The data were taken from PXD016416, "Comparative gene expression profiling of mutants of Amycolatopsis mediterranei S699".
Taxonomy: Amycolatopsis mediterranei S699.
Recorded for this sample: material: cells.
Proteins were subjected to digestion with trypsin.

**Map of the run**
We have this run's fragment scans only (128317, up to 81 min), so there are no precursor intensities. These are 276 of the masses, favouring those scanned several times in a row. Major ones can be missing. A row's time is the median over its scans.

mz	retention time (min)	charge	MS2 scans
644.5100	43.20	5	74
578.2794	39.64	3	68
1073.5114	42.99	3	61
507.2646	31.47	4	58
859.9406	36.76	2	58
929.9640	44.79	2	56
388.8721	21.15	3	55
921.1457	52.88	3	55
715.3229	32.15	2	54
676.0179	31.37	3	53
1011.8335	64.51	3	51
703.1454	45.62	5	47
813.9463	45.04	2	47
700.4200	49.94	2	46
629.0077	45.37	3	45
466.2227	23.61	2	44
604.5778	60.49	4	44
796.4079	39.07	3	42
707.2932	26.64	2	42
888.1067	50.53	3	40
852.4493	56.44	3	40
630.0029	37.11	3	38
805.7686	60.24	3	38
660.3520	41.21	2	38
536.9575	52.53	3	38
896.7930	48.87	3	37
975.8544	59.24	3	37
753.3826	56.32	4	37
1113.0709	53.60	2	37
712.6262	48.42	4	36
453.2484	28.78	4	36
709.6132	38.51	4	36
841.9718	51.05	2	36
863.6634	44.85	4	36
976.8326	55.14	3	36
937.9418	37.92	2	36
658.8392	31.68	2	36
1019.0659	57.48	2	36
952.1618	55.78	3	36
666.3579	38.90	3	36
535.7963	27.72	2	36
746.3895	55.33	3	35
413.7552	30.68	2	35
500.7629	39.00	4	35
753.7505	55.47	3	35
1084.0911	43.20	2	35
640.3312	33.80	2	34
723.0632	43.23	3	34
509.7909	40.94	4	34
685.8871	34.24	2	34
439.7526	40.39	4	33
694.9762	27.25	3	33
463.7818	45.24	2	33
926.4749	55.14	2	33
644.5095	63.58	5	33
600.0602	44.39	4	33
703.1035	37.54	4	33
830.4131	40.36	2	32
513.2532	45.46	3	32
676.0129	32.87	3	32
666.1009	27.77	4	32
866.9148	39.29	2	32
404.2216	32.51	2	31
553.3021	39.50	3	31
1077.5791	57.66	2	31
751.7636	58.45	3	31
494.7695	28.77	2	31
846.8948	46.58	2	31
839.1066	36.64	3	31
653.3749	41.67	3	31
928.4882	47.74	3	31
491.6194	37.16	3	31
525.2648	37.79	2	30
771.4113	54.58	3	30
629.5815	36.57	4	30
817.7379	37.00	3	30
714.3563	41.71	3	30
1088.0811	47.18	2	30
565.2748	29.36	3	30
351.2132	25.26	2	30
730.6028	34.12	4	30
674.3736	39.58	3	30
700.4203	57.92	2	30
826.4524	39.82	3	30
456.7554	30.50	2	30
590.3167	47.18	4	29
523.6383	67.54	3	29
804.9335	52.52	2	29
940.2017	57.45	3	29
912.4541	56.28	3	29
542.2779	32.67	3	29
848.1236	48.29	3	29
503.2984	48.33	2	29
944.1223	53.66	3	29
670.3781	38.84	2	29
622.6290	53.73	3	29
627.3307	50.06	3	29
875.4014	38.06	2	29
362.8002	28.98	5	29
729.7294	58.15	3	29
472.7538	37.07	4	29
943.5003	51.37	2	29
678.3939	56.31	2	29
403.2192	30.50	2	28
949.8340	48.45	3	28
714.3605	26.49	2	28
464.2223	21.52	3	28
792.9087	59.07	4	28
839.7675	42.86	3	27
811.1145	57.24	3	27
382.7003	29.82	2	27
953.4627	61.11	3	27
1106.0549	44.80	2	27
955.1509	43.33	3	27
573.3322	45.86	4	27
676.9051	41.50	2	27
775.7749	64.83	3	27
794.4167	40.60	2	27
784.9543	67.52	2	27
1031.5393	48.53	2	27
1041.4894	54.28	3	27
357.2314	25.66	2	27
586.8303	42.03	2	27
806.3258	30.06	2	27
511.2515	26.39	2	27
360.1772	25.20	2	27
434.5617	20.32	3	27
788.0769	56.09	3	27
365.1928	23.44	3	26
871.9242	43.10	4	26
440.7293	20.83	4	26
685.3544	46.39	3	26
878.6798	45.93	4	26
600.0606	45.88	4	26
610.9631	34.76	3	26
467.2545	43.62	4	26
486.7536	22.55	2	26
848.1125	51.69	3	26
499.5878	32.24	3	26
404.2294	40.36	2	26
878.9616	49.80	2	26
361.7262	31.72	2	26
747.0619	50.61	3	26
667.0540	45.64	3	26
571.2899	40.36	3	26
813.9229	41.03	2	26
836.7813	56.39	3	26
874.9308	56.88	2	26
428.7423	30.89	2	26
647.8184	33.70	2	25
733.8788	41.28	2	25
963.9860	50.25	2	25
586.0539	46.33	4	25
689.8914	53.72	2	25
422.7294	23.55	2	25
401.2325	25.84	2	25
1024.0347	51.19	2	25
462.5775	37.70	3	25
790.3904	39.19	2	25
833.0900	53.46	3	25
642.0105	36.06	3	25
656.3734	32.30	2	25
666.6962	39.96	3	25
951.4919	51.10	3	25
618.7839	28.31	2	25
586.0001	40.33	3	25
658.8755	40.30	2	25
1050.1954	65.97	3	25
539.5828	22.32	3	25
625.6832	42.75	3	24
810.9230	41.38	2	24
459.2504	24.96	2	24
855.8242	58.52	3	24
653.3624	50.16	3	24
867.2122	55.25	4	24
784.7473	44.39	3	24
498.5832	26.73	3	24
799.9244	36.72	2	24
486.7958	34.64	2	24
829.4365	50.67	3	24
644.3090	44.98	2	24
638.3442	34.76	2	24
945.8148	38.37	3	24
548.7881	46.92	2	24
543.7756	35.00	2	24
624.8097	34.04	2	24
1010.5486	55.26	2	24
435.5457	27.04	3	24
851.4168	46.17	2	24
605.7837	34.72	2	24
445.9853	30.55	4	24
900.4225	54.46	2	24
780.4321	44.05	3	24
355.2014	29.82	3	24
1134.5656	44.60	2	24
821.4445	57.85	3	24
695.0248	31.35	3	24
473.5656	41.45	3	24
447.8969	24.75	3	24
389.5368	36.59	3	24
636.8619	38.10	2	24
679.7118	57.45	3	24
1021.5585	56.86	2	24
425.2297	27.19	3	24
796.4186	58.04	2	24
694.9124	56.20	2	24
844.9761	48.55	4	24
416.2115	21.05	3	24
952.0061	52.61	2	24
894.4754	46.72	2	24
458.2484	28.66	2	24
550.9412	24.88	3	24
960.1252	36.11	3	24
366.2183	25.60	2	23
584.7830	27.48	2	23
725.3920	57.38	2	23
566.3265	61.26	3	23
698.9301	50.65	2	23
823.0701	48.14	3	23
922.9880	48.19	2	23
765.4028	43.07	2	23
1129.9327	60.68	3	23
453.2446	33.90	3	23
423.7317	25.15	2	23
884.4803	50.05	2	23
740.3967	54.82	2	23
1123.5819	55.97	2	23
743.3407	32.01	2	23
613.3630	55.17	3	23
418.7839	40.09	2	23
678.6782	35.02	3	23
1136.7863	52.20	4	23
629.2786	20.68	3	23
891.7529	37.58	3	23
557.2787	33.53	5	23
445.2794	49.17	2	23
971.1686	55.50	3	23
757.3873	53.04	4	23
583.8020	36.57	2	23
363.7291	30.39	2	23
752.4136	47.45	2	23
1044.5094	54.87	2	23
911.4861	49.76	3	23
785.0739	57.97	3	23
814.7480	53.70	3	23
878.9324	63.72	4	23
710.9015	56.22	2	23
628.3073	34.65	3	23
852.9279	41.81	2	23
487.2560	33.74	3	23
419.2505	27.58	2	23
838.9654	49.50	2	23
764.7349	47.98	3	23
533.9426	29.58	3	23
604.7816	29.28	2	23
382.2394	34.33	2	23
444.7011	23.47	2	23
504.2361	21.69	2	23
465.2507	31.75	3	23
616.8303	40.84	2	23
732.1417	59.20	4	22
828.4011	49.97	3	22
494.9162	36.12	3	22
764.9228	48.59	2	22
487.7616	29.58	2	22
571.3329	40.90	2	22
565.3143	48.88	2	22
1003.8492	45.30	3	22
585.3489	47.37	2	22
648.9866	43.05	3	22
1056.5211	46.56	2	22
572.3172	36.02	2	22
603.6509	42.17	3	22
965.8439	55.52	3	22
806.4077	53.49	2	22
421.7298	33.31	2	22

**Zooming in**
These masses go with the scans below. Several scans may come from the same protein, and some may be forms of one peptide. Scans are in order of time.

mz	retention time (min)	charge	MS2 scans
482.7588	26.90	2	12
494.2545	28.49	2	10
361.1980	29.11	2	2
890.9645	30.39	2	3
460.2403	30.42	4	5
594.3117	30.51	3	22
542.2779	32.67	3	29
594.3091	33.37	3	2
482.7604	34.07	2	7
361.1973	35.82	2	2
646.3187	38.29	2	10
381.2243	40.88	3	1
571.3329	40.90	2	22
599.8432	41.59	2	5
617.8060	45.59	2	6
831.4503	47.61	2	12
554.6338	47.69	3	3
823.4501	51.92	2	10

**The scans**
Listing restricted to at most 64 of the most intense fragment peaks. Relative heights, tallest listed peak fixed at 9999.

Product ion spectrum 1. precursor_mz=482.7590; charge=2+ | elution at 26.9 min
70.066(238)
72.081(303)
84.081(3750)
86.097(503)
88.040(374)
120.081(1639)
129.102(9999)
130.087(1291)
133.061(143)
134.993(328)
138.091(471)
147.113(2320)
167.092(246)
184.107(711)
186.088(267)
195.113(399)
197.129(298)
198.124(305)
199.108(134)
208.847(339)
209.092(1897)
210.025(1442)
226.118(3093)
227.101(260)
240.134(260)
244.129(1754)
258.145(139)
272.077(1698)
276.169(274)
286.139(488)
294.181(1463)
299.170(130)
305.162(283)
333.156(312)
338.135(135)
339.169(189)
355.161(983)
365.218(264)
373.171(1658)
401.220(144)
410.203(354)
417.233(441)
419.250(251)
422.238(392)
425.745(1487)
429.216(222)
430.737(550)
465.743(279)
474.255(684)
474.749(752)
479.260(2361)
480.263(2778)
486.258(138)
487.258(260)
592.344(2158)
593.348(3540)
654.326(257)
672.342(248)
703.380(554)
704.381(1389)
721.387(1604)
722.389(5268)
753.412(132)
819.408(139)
Proposed peptides:
1) DKEIGGAFK: 99%
Protein: Polyribonucleotide nucleotidyltransferase (pnp, A0A9R0UBP2)
Annotated peaks:
immonium K-NH3 84.081
immonium L/I 86.097
a1+ 88.040
immonium F 120.081
y1-H2O+ 129.102
y1-NH3+ 130.087
y1+ 147.113
internal GGA 186.088
b2-H2O+ 226.118
b2-NH3+ 227.101
y5++ 240.134
b2+ 244.129
y2-H2O+ 276.169
y2+ 294.181
internal IGGA 299.170
internal GGAF 333.156
b3-H2O+ 355.161
y3+ 365.218
b3+ 373.171
y4+ 422.238
y5+ 479.260
b4+ 486.258
y6+ 592.344
y7-H2O+ 703.380
y7+ 721.387

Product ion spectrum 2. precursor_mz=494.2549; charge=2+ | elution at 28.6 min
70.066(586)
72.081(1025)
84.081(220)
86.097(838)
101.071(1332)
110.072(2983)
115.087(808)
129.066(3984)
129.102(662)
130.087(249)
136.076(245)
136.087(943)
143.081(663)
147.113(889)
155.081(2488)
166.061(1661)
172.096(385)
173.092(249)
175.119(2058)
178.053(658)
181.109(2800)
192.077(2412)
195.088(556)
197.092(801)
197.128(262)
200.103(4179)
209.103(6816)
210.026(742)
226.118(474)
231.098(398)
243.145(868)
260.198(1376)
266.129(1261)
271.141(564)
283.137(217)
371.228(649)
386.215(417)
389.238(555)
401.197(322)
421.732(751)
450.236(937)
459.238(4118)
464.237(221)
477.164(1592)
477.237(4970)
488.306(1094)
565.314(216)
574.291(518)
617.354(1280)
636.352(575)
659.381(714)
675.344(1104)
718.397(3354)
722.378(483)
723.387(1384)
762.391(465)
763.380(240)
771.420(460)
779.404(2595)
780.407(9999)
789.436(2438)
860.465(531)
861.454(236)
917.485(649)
Proposed peptides:
1) AHGSALFER: 90%
Protein: Polyribonucleotide nucleotidyltransferase (pnp, A0A9R0UBP2)
Annotated peaks:
immonium L/I 86.097
immonium H 110.072
y1+ 175.119
a2+ 181.109
b2+ 209.103
b3+ 266.129
y6+ 722.378
y7+ 779.404
Probable co-eluting peptide: AGAATEVELK/2 at m/z 494.77, with b2+ 129.066, y1+ 147.113, b3+ 200.103, y2+ 260.198, b4+ 271.141, y3+ 389.238, y4+ 488.306, y5+ 617.354, y6+ 718.397, y7+ 789.436

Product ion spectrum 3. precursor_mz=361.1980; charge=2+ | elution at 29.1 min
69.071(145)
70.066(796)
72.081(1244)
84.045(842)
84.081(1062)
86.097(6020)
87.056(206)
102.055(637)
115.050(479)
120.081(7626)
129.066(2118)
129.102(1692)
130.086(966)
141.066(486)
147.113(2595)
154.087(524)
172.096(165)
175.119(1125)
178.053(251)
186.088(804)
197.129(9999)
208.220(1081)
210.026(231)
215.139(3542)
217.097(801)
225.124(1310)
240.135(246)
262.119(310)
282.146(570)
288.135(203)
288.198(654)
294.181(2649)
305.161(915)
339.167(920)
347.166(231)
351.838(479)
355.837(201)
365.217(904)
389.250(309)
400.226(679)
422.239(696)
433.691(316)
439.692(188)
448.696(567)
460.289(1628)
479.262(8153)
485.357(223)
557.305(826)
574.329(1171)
Compared with scan 1, this peptide measures about 243.12 Da lighter. The peaks in common include scan 1's y1+, y2+, y3+, y4+, y5+ and y5++.
Proposed peptides:
1) EIGGAFK: 99%
Protein: Polyribonucleotide nucleotidyltransferase (pnp, A0A9R0UBP2)
Annotated peaks:
immonium E-H2O 84.045
immonium K-NH3 84.081
immonium L/I 86.097
internal GG-CO 87.056
a1+ 102.055
internal GG 115.050
immonium F 120.081
internal GA 129.066
y1-H2O+ 129.102
y1-NH3+ 130.086
y1+ 147.113
internal GGA 186.088
a2+ 215.139
b2-H2O+ 225.124
y5++ 240.135
b3-H2O+ 282.146
y2+ 294.181
b4-H2O+ 339.167
y3+ 365.217
y4+ 422.239
y5+ 479.262

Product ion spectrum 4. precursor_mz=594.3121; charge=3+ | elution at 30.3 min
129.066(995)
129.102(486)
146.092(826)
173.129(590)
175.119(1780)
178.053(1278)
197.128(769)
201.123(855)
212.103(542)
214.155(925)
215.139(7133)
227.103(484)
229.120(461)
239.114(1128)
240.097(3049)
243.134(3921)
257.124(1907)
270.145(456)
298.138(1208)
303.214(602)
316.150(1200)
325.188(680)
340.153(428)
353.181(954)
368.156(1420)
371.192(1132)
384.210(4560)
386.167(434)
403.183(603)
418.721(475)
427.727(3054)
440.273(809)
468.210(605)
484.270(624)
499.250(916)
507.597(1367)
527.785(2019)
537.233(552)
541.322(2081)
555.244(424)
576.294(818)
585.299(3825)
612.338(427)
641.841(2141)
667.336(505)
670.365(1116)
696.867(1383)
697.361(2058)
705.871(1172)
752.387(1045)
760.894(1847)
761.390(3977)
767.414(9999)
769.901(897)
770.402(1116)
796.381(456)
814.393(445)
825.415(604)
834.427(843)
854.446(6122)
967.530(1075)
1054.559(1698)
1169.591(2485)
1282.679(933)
Proposed peptides:
1) LEQQIDSLSPETHKR: 99%
Protein: Polyribonucleotide nucleotidyltransferase (pnp, A0A9R0UBP2)
Annotated peaks:
internal SL-CO 173.129
y1+ 175.119
internal SL 201.123
a2+ 215.139
internal PE 227.103
internal ID 229.120
internal TH 239.114
b2+ 243.134
internal QQ 257.124
internal IDS-H2O 298.138
y2+ 303.214
internal IDS 316.150
b3-H2O+ 353.181
internal ETH 368.156
b3+ 371.192
y6++ 384.210
internal EQQ 386.167
internal DSLS 403.183
y7-H2O++ 418.721
y7++ 427.727
y3+ 440.273
y8++ 484.270
b4+ 499.250
y9++ 527.785
y4+ 541.322
y10-H2O++ 576.294
y10++ 585.299
b5+ 612.338
y11++ 641.841
y5+ 670.365
y12-H2O++ 696.867
y12-NH3++ 697.361
y12++ 705.871
y13-H2O++ 760.894
y13-NH3++ 761.390
y6+ 767.414
y13++ 769.901
y13++ isotope 770.402
b7-H2O+ 796.381
b7+ 814.393
y14-H2O++ 825.415
y14++ 834.427
y7+ 854.446
y8+ 967.530
y9+ 1054.559
y10+ 1169.591
y11+ 1282.679

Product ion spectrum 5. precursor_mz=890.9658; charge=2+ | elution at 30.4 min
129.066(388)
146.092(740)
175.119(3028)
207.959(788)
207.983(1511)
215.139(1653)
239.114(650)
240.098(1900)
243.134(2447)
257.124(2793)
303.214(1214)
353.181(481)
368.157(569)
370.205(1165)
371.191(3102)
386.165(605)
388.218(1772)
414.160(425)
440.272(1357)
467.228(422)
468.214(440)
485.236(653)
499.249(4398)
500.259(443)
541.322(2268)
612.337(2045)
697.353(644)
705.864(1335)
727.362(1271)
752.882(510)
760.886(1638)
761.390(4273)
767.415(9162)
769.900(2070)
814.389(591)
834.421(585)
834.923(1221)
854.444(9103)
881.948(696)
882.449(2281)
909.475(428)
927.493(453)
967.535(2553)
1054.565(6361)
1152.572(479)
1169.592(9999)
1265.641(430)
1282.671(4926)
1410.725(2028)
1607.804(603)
The same neutral mass as scan 4, at another charge and at about the same time. Recurring here: scan 4's y7+, y8+, y9+, y10+, y11+, y12++, y13++ and y14++.
Proposed peptides:
1) LEQQIDSLSPETHKR: 99%
Protein: Polyribonucleotide nucleotidyltransferase (pnp, A0A9R0UBP2)
Annotated peaks:
y1+ 175.119
a2+ 215.139
internal TH 239.114
b2+ 243.134
internal QQ 257.124
y2+ 303.214
b3-H2O+ 353.181
internal ETH 368.157
internal QQI 370.205
b3+ 371.191
internal EQQ 386.165
y3+ 440.272
internal QQID 485.236
b4+ 499.249
y4+ 541.322
b5+ 612.337
y12-NH3++ 697.353
y12++ 705.864
b6+ 727.362
y13-H2O++ 760.886
y13-NH3++ 761.390
y6+ 767.415
y13++ 769.900
b7+ 814.389
y14++ 834.421
y7+ 854.444
parent-H2O++ 881.948
parent-NH3++ 882.449
b8-H2O+ 909.475
b8+ 927.493
y8+ 967.535
y9+ 1054.565
y10-NH3+ 1152.572
y10+ 1169.592
y11-NH3+ 1265.641
y11+ 1282.671
y12+ 1410.725

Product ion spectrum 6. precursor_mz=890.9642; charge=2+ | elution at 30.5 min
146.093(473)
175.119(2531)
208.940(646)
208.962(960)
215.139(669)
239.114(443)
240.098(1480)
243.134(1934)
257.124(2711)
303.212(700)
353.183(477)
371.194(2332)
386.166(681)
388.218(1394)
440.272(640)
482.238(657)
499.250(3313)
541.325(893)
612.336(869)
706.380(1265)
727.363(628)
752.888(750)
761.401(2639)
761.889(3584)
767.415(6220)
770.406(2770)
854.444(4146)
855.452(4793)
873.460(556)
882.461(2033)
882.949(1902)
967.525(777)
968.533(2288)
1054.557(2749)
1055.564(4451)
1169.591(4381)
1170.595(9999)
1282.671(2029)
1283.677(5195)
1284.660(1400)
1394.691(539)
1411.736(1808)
The same neutral mass as scan 4, in a different charge state and at about the same time. Shared peaks include that scan's y3+, y4+, y6+, y7+, y8+, y9+, y10+ and y11+.
Proposed peptides:
1) LEQQIDSLSPETHKR: 99%
Protein: Polyribonucleotide nucleotidyltransferase (pnp, A0A9R0UBP2)
Annotated peaks:
y1+ 175.119
a2+ 215.139
internal TH 239.114
b2+ 243.134
internal QQ 257.124
y2+ 303.212
b3-H2O+ 353.183
b3+ 371.194
internal EQQ 386.166
y3+ 440.272
b4+ 499.250
y4+ 541.325
b5+ 612.336
b6+ 727.363
y6+ 767.415
y7+ 854.444
parent-NH3++ 882.461
y8+ 967.525
y9+ 1054.557
y10+ 1169.591
y11+ 1282.671

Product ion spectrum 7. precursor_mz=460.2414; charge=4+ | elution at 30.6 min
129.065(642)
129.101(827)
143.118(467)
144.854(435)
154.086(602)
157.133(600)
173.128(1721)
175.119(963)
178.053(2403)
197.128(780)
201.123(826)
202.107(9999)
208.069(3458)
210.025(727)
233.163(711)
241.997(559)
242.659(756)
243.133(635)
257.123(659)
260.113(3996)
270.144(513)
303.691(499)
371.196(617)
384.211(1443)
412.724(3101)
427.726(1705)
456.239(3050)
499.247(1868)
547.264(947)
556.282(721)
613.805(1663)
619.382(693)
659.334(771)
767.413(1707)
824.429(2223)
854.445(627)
Relative to scan 5, this peptide measures about 57.02 Da heavier. Recurring here: scan 5's b2+, b3+, b4+, y1+, y6+ and y7+.
Proposed peptides:
1) LEQQID(cam)SLSPETHKR: 70%
2) something unlisted: 30%
Protein: Polyribonucleotide nucleotidyltransferase (pnp, A0A9R0UBP2), if the peptide is right
Annotated peaks:
y1+ 175.119
b2+ 243.133
b3+ 371.196
y6++ 384.211
y7++ 427.726
b4+ 499.247
y10++ 613.805
y6+ 767.413
y7+ 854.445

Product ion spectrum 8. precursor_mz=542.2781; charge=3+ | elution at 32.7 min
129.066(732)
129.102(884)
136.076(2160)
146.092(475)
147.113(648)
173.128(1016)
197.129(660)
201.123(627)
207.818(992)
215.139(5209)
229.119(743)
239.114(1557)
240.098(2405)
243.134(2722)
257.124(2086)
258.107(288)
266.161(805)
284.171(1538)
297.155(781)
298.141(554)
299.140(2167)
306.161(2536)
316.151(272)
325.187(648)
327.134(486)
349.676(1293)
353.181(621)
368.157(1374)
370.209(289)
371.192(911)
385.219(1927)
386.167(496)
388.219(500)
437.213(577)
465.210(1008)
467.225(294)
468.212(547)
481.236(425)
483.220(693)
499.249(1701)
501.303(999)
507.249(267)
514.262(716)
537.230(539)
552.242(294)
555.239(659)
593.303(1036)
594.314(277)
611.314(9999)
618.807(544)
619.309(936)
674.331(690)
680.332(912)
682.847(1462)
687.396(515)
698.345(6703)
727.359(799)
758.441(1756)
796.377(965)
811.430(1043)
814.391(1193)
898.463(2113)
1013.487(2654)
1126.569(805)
Against scan 6, the neutral mass is about 156.10 Da lighter. Shared peaks include scan 6's b2+, b3+, b4+ and b6+. Moved by the same mass: scan 6's y2+ to 147.113 (y1+ here), y3+ to 284.171 (y2+ here), y4+ to 385.219 (y3+ here), y6+ to 611.314 (y5+ here), y7+ to 698.345 (y6+ here).
Proposed peptides:
1) LEQQIDSLSPETHK: 99%
Protein: Polyribonucleotide nucleotidyltransferase (pnp, A0A9R0UBP2)
Annotated peaks:
y1-H2O+ 129.102
y1+ 147.113
internal SL-CO 173.128
internal SL 201.123
a2+ 215.139
internal ID 229.119
internal TH 239.114
internal EQ-H2O 240.098
b2+ 243.134
internal QQ 257.124
internal EQ 258.107
y2-H2O+ 266.161
y2+ 284.171
y5-H2O++ 297.155
internal IDS-H2O 298.141
y5++ 306.161
internal IDS 316.151
y6++ 349.676
b3-H2O+ 353.181
internal ETH 368.157
internal QQI 370.209
b3+ 371.192
y3+ 385.219
internal EQQ 386.167
internal PETH 465.210
b4-H2O+ 481.236
b4+ 499.249
y9++ 507.249
y4+ 514.262
y5-H2O+ 593.303
y5+ 611.314
y11-NH3++ 619.309
y6-H2O+ 680.332
y12-H2O++ 682.847
y6+ 698.345
b6+ 727.359
b7-H2O+ 796.377
y7+ 811.430
b7+ 814.391
y8+ 898.463
y9+ 1013.487
y10+ 1126.569

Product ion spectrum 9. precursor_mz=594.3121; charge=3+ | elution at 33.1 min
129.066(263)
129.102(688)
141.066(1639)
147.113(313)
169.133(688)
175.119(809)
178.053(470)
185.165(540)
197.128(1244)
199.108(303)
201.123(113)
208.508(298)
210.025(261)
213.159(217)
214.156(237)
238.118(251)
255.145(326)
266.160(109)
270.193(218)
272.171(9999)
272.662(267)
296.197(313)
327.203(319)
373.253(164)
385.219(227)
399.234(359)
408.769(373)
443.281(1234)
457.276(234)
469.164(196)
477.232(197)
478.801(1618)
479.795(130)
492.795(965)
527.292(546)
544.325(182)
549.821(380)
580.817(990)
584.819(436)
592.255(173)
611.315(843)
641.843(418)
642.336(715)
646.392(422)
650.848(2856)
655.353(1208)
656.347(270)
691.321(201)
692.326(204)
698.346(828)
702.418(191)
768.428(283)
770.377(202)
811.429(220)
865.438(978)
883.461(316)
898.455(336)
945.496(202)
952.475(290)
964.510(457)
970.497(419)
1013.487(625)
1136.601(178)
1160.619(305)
Against scan 8, the neutral mass is about 156.10 Da heavier. Shared peaks include that scan's y1+, y3+, y5+, y6+, y7+, y8+ and y9+. Shifted by that mass: scan 8's b2+ to 399.234 (b3+ here), b3+ to 527.292 (b4+ here), b4+ to 655.353 (b5+ here), b6+ to 883.461 (b7+ here), b7+ to 970.497 (b8+ here).
Proposed peptides:
1) RLEQQIDSLSPETHK: 99%
Protein: Polyribonucleotide nucleotidyltransferase (pnp, A0A9R0UBP2)
Annotated peaks:
y1-H2O+ 129.102
y1+ 147.113
b4-H2O++ 255.145
y2-H2O+ 266.160
b2+ 270.193
y3+ 385.219
b3+ 399.234
b8-NH3++ 477.232
b4+ 527.292
y5+ 611.315
b5+ 655.353
y6+ 698.346
b6+ 768.428
y7+ 811.429
b7+ 883.461
y8+ 898.455
b8-H2O+ 952.475
b8+ 970.497
y9+ 1013.487

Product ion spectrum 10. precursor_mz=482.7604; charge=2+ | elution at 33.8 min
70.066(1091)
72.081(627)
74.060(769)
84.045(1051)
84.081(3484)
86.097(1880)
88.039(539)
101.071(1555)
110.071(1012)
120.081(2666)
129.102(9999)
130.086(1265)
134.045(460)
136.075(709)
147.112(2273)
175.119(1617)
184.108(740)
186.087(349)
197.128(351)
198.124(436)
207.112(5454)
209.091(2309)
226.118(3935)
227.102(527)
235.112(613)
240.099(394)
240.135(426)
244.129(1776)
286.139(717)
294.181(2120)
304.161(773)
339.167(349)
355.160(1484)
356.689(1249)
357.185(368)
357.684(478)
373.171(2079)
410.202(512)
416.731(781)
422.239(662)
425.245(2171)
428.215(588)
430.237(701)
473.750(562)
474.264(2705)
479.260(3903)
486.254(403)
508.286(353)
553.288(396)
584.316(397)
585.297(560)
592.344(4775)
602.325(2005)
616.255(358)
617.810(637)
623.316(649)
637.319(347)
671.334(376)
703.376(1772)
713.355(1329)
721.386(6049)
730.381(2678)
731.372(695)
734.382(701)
Same precursor as scan 1, but 7 min later. Recurring here: scan 1's b4+, y1+, y2+, y4+, y5+, y5++, y6+ and y7+.
Proposed peptides:
1) DKEIGGAFK: 99%
Protein: Polyribonucleotide nucleotidyltransferase (pnp, A0A9R0UBP2)
Annotated peaks:
immonium E-H2O 84.045
immonium K-NH3 84.081
immonium L/I 86.097
a1+ 88.039
immonium F 120.081
y1-H2O+ 129.102
y1-NH3+ 130.086
y1+ 147.112
internal GGA 186.087
b2-H2O+ 226.118
b2-NH3+ 227.102
y5++ 240.135
b2+ 244.129
y2+ 294.181
b3-H2O+ 355.160
b3+ 373.171
y8-NH3++ 416.731
y4+ 422.239
y8++ 425.245
parent-H2O++ 473.750
y5+ 479.260
b4+ 486.254
y6+ 592.344
b7+ 671.334
y7-H2O+ 703.376
y7+ 721.386

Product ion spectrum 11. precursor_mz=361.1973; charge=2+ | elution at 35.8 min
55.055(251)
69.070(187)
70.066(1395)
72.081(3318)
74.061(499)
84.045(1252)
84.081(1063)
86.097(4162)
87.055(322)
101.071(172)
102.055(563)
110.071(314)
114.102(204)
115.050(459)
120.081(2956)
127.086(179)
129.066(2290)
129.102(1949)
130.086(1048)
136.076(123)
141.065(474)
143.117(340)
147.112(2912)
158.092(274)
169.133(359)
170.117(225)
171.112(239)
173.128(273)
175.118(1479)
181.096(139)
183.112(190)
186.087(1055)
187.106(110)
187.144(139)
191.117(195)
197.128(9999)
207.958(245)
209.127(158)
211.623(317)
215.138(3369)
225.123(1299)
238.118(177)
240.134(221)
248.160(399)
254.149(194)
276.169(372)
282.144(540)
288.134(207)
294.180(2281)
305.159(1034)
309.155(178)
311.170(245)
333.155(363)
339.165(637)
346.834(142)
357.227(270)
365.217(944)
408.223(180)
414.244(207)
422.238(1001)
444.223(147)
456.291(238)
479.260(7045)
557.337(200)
The same precursor as scan 3, but 7 min later. Shared peaks include that scan's y1+, y2+, y3+, y4+, y5+ and y5++.
Proposed peptides:
1) EIGGAFK: 99%
Protein: Polyribonucleotide nucleotidyltransferase (pnp, A0A9R0UBP2)
Annotated peaks:
immonium E-H2O 84.045
immonium K-NH3 84.081
immonium L/I 86.097
internal GG-CO 87.055
internal GA-CO 101.071
a1+ 102.055
internal GG 115.050
immonium F 120.081
internal GA 129.066
y1-H2O+ 129.102
y1-NH3+ 130.086
internal IG-CO 143.117
y1+ 147.112
internal IG 171.112
internal GGA 186.087
y4++ 211.623
a2+ 215.138
b2-H2O+ 225.123
y5++ 240.134
y2-H2O+ 276.169
b3-H2O+ 282.144
y2+ 294.180
internal GGAF 333.155
b4-H2O+ 339.165
y3+ 365.217
y4+ 422.238
y5+ 479.260

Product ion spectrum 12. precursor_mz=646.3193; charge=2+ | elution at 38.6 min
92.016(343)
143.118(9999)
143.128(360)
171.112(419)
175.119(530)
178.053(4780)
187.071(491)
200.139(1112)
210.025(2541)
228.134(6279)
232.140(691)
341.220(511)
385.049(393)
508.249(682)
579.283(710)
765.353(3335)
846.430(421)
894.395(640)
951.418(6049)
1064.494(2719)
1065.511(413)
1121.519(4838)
Proposed peptides:
1) (cam)-IGLGEGEAFEGR: 85%
2) something unlisted: 15%
Protein: Polyribonucleotide nucleotidyltransferase (pnp, A0A9R0UBP2)
Annotated peaks:
a1+ 143.118
b1+ 171.112
y1+ 175.119
internal GE 187.071
a2+ 200.139
b2+ 228.134
y2+ 232.140
b3+ 341.220
y4+ 508.249
y5+ 579.283
y7+ 765.353
y8+ 894.395
y9+ 951.418
y10+ 1064.494
y11+ 1121.519

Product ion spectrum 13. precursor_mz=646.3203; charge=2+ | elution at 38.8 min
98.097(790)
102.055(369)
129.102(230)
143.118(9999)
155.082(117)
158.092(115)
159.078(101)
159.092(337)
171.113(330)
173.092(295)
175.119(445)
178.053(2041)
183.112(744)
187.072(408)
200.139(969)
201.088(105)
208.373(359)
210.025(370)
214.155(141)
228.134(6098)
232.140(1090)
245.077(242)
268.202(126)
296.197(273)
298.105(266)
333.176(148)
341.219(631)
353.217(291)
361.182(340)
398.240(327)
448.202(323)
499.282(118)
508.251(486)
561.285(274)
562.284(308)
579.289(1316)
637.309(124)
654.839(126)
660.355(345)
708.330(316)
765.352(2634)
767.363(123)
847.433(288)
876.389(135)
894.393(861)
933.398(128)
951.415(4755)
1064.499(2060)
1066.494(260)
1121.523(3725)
Same precursor as scan 12 and at about the same time. Shared peaks include scan 12's y2+, y4+, y5+, y7+, y8+, y9+, y10+ and y11+.
Proposed peptides:
1) (cam)-IGLGEGEAFEGR: 85%
2) something unlisted: 15%
Protein: Polyribonucleotide nucleotidyltransferase (pnp, A0A9R0UBP2)
Annotated peaks:
immonium E 102.055
a1+ 143.118
y1-NH3+ 158.092
internal GE-CO 159.078
b1+ 171.113
internal EA-CO 173.092
y1+ 175.119
internal GE 187.072
a2+ 200.139
internal EA 201.088
b2+ 228.134
y2+ 232.140
b3+ 341.219
y3+ 361.182
b4+ 398.240
y4+ 508.251
y5+ 579.289
parent-H2O++ 637.309
y6+ 708.330
y7+ 765.352
y8-H2O+ 876.389
y8+ 894.393
y9-H2O+ 933.398
y9+ 951.415
y10+ 1064.499
y11+ 1121.523

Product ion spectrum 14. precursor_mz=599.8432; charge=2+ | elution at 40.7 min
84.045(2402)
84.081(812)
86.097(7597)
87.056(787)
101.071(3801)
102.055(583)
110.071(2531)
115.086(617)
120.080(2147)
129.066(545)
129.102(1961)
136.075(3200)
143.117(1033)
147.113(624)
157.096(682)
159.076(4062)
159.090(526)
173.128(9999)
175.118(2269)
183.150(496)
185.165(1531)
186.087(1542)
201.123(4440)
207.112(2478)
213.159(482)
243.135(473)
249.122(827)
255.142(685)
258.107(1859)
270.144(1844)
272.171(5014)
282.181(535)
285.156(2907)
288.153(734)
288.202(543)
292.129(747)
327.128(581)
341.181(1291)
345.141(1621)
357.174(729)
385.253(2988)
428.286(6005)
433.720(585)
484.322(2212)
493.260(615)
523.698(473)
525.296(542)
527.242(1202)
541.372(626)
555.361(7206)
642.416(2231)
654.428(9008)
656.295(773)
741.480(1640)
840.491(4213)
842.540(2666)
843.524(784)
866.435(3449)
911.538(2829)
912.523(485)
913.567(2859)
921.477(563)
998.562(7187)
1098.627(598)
Proposed peptides:
1) SLSAE(cam)VAVIPR: 90%
Protein: Polyribonucleotide nucleotidyltransferase (pnp, A0A9R0UBP2)
Annotated peaks:
immonium L/I 86.097
internal SA 159.076
a2+ 173.128
y1+ 175.118
internal VI-CO 185.165
b2+ 201.123
internal VI 213.159
y2-NH3+ 255.142
internal AE(cam) 258.107
b3-H2O+ 270.144
y2+ 272.171
b3+ 288.153
internal SAE(cam)-H2O 327.128
b4-H2O+ 341.181
internal SAE(cam) 345.141
internal AE(cam)V 357.174
y3+ 385.253
y4+ 484.322
b5-H2O+ 527.242
y5+ 555.361
y6+ 654.428
y7+ 840.491
y9+ 998.562

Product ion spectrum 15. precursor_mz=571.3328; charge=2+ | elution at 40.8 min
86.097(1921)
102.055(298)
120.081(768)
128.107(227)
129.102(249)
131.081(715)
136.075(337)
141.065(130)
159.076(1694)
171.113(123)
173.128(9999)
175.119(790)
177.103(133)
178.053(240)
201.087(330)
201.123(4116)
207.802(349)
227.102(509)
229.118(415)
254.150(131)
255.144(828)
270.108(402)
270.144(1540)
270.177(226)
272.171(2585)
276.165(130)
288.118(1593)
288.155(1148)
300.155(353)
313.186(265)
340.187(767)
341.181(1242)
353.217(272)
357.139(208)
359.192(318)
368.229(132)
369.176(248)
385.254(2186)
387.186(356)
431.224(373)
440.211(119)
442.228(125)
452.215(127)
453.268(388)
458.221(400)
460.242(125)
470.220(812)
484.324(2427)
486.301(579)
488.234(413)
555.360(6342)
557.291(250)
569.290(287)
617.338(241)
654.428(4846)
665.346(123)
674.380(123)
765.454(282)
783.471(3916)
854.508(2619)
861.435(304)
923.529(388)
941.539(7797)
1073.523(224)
Compared with scan 14, this peptide measures about 57.02 Da lighter. Recurring here: that scan's b2+, b3+, y1+, y2+, y3+, y4+, y5+ and y6+. Moved by the same mass: scan 14's y7+ to 783.471, y9+ to 941.539.
Proposed peptides:
1) SLSAEVAVIPR: 99%
Protein: Polyribonucleotide nucleotidyltransferase (pnp, A0A9R0UBP2)
Annotated peaks:
immonium L/I 86.097
immonium E 102.055
internal SA-CO 131.081
internal SA-H2O 141.065
internal SA 159.076
internal VA 171.113
a2+ 173.128
y1+ 175.119
internal AE 201.087
b2+ 201.123
internal EV 229.118
y2-NH3+ 255.144
internal SAE-H2O 270.108
b3-H2O+ 270.144
y2+ 272.171
internal SAE 288.118
b3+ 288.155
internal AEV 300.155
b4-H2O+ 341.181
b4+ 359.192
y3-NH3+ 368.229
y3+ 385.254
internal SAEV 387.186
a5+ 460.242
b5-H2O+ 470.220
y4+ 484.324
b5+ 488.234
y5+ 555.360
b6-H2O+ 569.290
y6+ 654.428
y7-H2O+ 765.454
y7+ 783.471
y8+ 854.508
y9-H2O+ 923.529
y9+ 941.539

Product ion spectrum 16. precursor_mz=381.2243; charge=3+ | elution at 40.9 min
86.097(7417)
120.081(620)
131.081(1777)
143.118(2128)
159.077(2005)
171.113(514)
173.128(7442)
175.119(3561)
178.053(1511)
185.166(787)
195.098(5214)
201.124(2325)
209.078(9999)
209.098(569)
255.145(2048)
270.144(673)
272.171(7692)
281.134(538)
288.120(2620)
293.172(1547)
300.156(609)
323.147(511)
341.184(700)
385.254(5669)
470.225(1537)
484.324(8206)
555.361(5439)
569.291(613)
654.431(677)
The same neutral mass as scan 15, in a different charge state and at about the same time. Recurring here: scan 15's b2+, y1+, y2+, y3+, y4+, y5+ and y6+.
Proposed peptides:
1) SLSAEVAVIPR: 99%
Protein: Polyribonucleotide nucleotidyltransferase (pnp, A0A9R0UBP2)
Annotated peaks:
immonium L/I 86.097
internal SA-CO 131.081
internal VA-CO 143.118
internal SA 159.077
internal VA 171.113
a2+ 173.128
y1+ 175.119
b2+ 201.124
y2-NH3+ 255.145
b3-H2O+ 270.144
y2+ 272.171
internal SAE 288.120
internal AEV 300.156
b4-H2O+ 341.184
y3+ 385.254
b5-H2O+ 470.225
y4+ 484.324
y5+ 555.361
b6-H2O+ 569.291
y6+ 654.431

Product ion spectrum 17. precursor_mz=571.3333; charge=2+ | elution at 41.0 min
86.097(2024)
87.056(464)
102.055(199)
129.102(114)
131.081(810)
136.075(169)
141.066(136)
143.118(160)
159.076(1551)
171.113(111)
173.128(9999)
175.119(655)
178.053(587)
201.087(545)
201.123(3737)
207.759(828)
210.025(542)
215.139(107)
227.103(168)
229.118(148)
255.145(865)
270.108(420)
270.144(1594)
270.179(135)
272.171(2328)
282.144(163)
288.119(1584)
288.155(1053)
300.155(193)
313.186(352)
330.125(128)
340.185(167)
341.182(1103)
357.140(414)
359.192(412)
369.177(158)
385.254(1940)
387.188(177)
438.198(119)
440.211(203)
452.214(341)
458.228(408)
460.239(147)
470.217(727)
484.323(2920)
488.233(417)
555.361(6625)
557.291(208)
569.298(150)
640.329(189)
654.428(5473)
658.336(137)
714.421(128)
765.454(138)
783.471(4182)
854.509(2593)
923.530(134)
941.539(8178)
Same neutral mass as scan 16, in a different charge state and at about the same time. Recurring here: scan 16's b2+, y1+, y2+, y3+, y4+, y5+ and y6+.
Proposed peptides:
1) SLSAEVAVIPR: 99%
Protein: Polyribonucleotide nucleotidyltransferase (pnp, A0A9R0UBP2)
Annotated peaks:
immonium L/I 86.097
immonium E 102.055
internal SA-CO 131.081
internal SA-H2O 141.066
internal VA-CO 143.118
internal SA 159.076
internal VA 171.113
a2+ 173.128
y1+ 175.119
internal AE 201.087
b2+ 201.123
internal EV 229.118
y2-NH3+ 255.145
internal SAE-H2O 270.108
b3-H2O+ 270.144
internal VAV 270.179
y2+ 272.171
internal AEV-H2O 282.144
internal SAE 288.119
b3+ 288.155
internal AEV 300.155
b4-H2O+ 341.182
b4+ 359.192
y3+ 385.254
internal SAEV 387.188
a5+ 460.239
y4+ 484.323
b5+ 488.233
y5+ 555.361
b7-H2O+ 640.329
y6+ 654.428
b7+ 658.336
y7-H2O+ 765.454
y7+ 783.471
y8+ 854.509
y9-H2O+ 923.530
y9+ 941.539

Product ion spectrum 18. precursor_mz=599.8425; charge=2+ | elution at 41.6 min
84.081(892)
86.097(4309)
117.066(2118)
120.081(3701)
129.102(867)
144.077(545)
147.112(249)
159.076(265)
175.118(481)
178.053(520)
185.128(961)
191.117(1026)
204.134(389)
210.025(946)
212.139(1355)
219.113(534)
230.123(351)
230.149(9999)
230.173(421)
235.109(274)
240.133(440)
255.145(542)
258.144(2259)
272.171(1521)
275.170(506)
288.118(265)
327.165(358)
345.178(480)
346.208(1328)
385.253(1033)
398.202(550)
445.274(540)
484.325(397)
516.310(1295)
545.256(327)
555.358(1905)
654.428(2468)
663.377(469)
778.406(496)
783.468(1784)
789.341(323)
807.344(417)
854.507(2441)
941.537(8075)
The same precursor as scan 14. A modification may sit on another residue here, which would move the fragments between the two sites. Shared peaks include that scan's y1+, y2+, y3+, y4+, y5+ and y6+.
Proposed peptides:
1) (cam)-SLSAEVAVIPR: 65%
2) something unlisted: 35%
Protein: Polyribonucleotide nucleotidyltransferase (pnp, A0A9R0UBP2), if the peptide is right
Annotated peaks:
immonium L/I 86.097
a1+ 117.066
internal SA 159.076
y1+ 175.118
a2+ 230.149
b2-H2O+ 240.133
y2-NH3+ 255.145
b2+ 258.144
y2+ 272.171
internal SAE 288.118
b3-H2O+ 327.165
b3+ 345.178
y3+ 385.253
b4-H2O+ 398.202
y4+ 484.325
b5+ 545.256
y5+ 555.358
y6+ 654.428
y7+ 783.468
y8+ 854.507
y9+ 941.537

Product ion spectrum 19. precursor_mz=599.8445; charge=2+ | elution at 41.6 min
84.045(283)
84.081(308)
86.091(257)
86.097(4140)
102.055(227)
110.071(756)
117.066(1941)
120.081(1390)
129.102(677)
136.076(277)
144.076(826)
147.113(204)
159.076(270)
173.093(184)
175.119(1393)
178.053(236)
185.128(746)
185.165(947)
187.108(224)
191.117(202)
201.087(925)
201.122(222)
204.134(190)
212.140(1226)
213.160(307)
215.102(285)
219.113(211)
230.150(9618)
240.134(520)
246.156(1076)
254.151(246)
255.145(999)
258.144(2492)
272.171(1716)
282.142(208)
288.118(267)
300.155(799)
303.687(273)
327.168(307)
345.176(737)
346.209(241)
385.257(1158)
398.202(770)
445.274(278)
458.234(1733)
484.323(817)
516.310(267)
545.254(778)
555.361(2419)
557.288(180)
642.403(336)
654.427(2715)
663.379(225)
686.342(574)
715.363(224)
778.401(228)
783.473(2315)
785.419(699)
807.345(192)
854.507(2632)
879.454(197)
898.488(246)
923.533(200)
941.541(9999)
The same precursor as scan 14. A modification may sit on another residue here, which would move the fragments between the two sites. The peaks in common include scan 14's y1+, y2+, y3+, y4+, y5+ and y6+.
Proposed peptides:
1) (cam)-SLSAEVAVIPR: 65%
2) something unlisted: 35%
Protein: Polyribonucleotide nucleotidyltransferase (pnp, A0A9R0UBP2), if the peptide is right
Annotated peaks:
immonium E-H2O 84.045
immonium L/I 86.097
immonium E 102.055
a1+ 117.066
internal SA 159.076
internal AE-CO 173.093
y1+ 175.119
internal VI-CO 185.165
internal AE 201.087
internal LS 201.122
internal VI 213.160
a2+ 230.150
b2-H2O+ 240.134
y2-NH3+ 255.145
b2+ 258.144
y2+ 272.171
internal AEV-H2O 282.142
internal SAE 288.118
internal AEV 300.155
b3-H2O+ 327.168
b3+ 345.176
y3+ 385.257
b4-H2O+ 398.202
y4+ 484.323
b5+ 545.254
y5+ 555.361
y6+ 654.427
b7+ 715.363
y7+ 783.473
y8+ 854.507
y9-H2O+ 923.533
y9+ 941.541

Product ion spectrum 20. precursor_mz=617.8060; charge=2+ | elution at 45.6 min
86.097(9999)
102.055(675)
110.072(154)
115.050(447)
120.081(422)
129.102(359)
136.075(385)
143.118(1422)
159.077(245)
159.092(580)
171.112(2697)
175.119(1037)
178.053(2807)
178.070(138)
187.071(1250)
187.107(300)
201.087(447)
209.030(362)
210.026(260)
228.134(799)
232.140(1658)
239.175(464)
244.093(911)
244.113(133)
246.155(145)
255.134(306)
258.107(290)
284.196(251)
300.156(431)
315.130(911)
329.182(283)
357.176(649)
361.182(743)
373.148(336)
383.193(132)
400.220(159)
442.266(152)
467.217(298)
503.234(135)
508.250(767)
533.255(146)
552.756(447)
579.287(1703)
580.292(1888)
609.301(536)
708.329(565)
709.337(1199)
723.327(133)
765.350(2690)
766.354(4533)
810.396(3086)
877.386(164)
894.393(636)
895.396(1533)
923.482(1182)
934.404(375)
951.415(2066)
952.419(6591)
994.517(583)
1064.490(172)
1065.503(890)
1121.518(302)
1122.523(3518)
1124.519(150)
Against scan 12, this peptide measures about 57.03 Da lighter. Shared peaks include that scan's y2+, y4+, y5+, y7+, y8+, y9+, y10+ and y11+. Shifted by that mass: scan 12's b2+ to 171.112, b3+ to 284.196.
Proposed peptides:
1) IGLGEGEAFEGR: 99%
Protein: Polyribonucleotide nucleotidyltransferase (pnp, A0A9R0UBP2)
Annotated peaks:
immonium L/I 86.097
immonium E 102.055
immonium F 120.081
a2+ 143.118
internal GE-CO 159.077
b2+ 171.112
y1+ 175.119
internal GE 187.071
internal EA 201.087
internal GLG 228.134
y2+ 232.140
internal GEG 244.093
internal GEA 258.107
b3+ 284.196
internal LGE 300.156
internal GLGE 357.176
y3+ 361.182
y4+ 508.250
y5+ 579.287
y6+ 708.329
y7+ 765.350
y8+ 894.393
y9+ 951.415
y10+ 1064.490
y11+ 1121.518

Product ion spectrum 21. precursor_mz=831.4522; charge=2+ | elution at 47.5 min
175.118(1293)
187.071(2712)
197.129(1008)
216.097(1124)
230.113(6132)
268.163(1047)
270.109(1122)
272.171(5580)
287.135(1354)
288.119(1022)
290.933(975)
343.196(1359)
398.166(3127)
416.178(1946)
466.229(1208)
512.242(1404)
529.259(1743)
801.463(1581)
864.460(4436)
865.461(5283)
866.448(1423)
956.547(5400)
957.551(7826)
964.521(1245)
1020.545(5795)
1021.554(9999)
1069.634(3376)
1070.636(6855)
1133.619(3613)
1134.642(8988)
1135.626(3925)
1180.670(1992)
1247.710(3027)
Proposed peptides:
1) GETQILGVTTLNM(ox)LR: 99%
Protein: Polyribonucleotide nucleotidyltransferase (pnp, A0A9R0UBP2)
Annotated peaks:
y1+ 175.118
b2+ 187.071
b3-H2O+ 270.109
b3+ 288.119
internal TQI 343.196
b4-H2O+ 398.166
b4+ 416.178
b5-NH3+ 512.242
b5+ 529.259
y7+ 864.460
y9-CH4SO+ 956.547
y9+ 1020.545
y10-CH4SO+ 1069.634
y10+ 1133.619

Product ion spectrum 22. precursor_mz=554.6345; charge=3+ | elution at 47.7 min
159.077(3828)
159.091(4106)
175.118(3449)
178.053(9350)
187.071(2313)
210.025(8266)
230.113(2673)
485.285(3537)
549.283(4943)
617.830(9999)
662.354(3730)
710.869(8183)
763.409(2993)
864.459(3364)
Same neutral mass as scan 21, at another charge and at about the same time. Recurring here: scan 21's b2+, y1+ and y7+.
Proposed peptides:
1) GETQILGVTTLNM(ox)LR: 90%
Protein: Polyribonucleotide nucleotidyltransferase (pnp, A0A9R0UBP2)
Annotated peaks:
a2+ 159.077
y1+ 175.118
b2+ 187.071
y4-CH4SO+ 485.285
y4+ 549.283
y6+ 763.409
y7+ 864.459

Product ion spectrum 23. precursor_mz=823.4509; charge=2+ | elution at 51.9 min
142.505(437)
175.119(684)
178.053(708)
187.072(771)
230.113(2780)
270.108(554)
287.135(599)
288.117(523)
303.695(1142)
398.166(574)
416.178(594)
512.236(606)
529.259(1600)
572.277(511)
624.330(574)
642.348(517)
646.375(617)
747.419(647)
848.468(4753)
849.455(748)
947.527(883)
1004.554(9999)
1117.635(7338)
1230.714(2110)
Against scan 22, the neutral mass is about 15.99 Da lighter. The peaks in common include scan 22's b2+ and y1+. Shifted by that mass: that scan's y6+ to 747.419, y7+ to 848.468.
Proposed peptides:
1) GETQILGVTTLNMLR: 99%
Protein: Polyribonucleotide nucleotidyltransferase (pnp, A0A9R0UBP2)
Annotated peaks:
y1+ 175.119
b2+ 187.072
internal TQ 230.113
b3-H2O+ 270.108
b3+ 288.117
b4-H2O+ 398.166
b4+ 416.178
b5-NH3+ 512.236
b5+ 529.259
b6-H2O+ 624.330
b6+ 642.348
y5+ 646.375
y6+ 747.419
y7+ 848.468
y8+ 947.527
y9+ 1004.554
y10+ 1117.635
y11+ 1230.714

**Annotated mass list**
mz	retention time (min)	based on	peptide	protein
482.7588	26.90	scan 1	DKEIGGAFK	pnp
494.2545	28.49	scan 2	AHGSALFER	pnp
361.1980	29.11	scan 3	EIGGAFK	pnp
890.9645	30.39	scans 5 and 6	LEQQIDSLSPETHKR	pnp
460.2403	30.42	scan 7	LEQQID(cam)SLSPETHKR (uncertain)	pnp, if the peptide is right
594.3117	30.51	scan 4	LEQQIDSLSPETHKR	pnp
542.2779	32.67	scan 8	LEQQIDSLSPETHK	pnp
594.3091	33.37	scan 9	RLEQQIDSLSPETHK	pnp
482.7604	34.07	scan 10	DKEIGGAFK	pnp
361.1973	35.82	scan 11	EIGGAFK	pnp
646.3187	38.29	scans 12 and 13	(cam)-IGLGEGEAFEGR	pnp
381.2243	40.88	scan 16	SLSAEVAVIPR	pnp
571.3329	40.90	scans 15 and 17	SLSAEVAVIPR	pnp
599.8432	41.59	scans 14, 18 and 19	SLSAE(cam)VAVIPR	pnp
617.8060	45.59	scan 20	IGLGEGEAFEGR	pnp
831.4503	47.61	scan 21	GETQILGVTTLNM(ox)LR	pnp
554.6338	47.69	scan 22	GETQILGVTTLNM(ox)LR	pnp
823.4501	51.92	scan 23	GETQILGVTTLNMLR	pnp

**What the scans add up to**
- Scans 1, 2, 3, 4, 5, 6, 8, 9, 10, 11, 12, 13, 14, 15, 16, 17, 20, 21, 22 and 23: 9 peptides of Polyribonucleotide nucleotidyltransferase (pnp, A0A9R0UBP2). These scans cover residues 309-329 and 357-406 of its 753 residues. Scans 7, 18 and 19 may belong here too.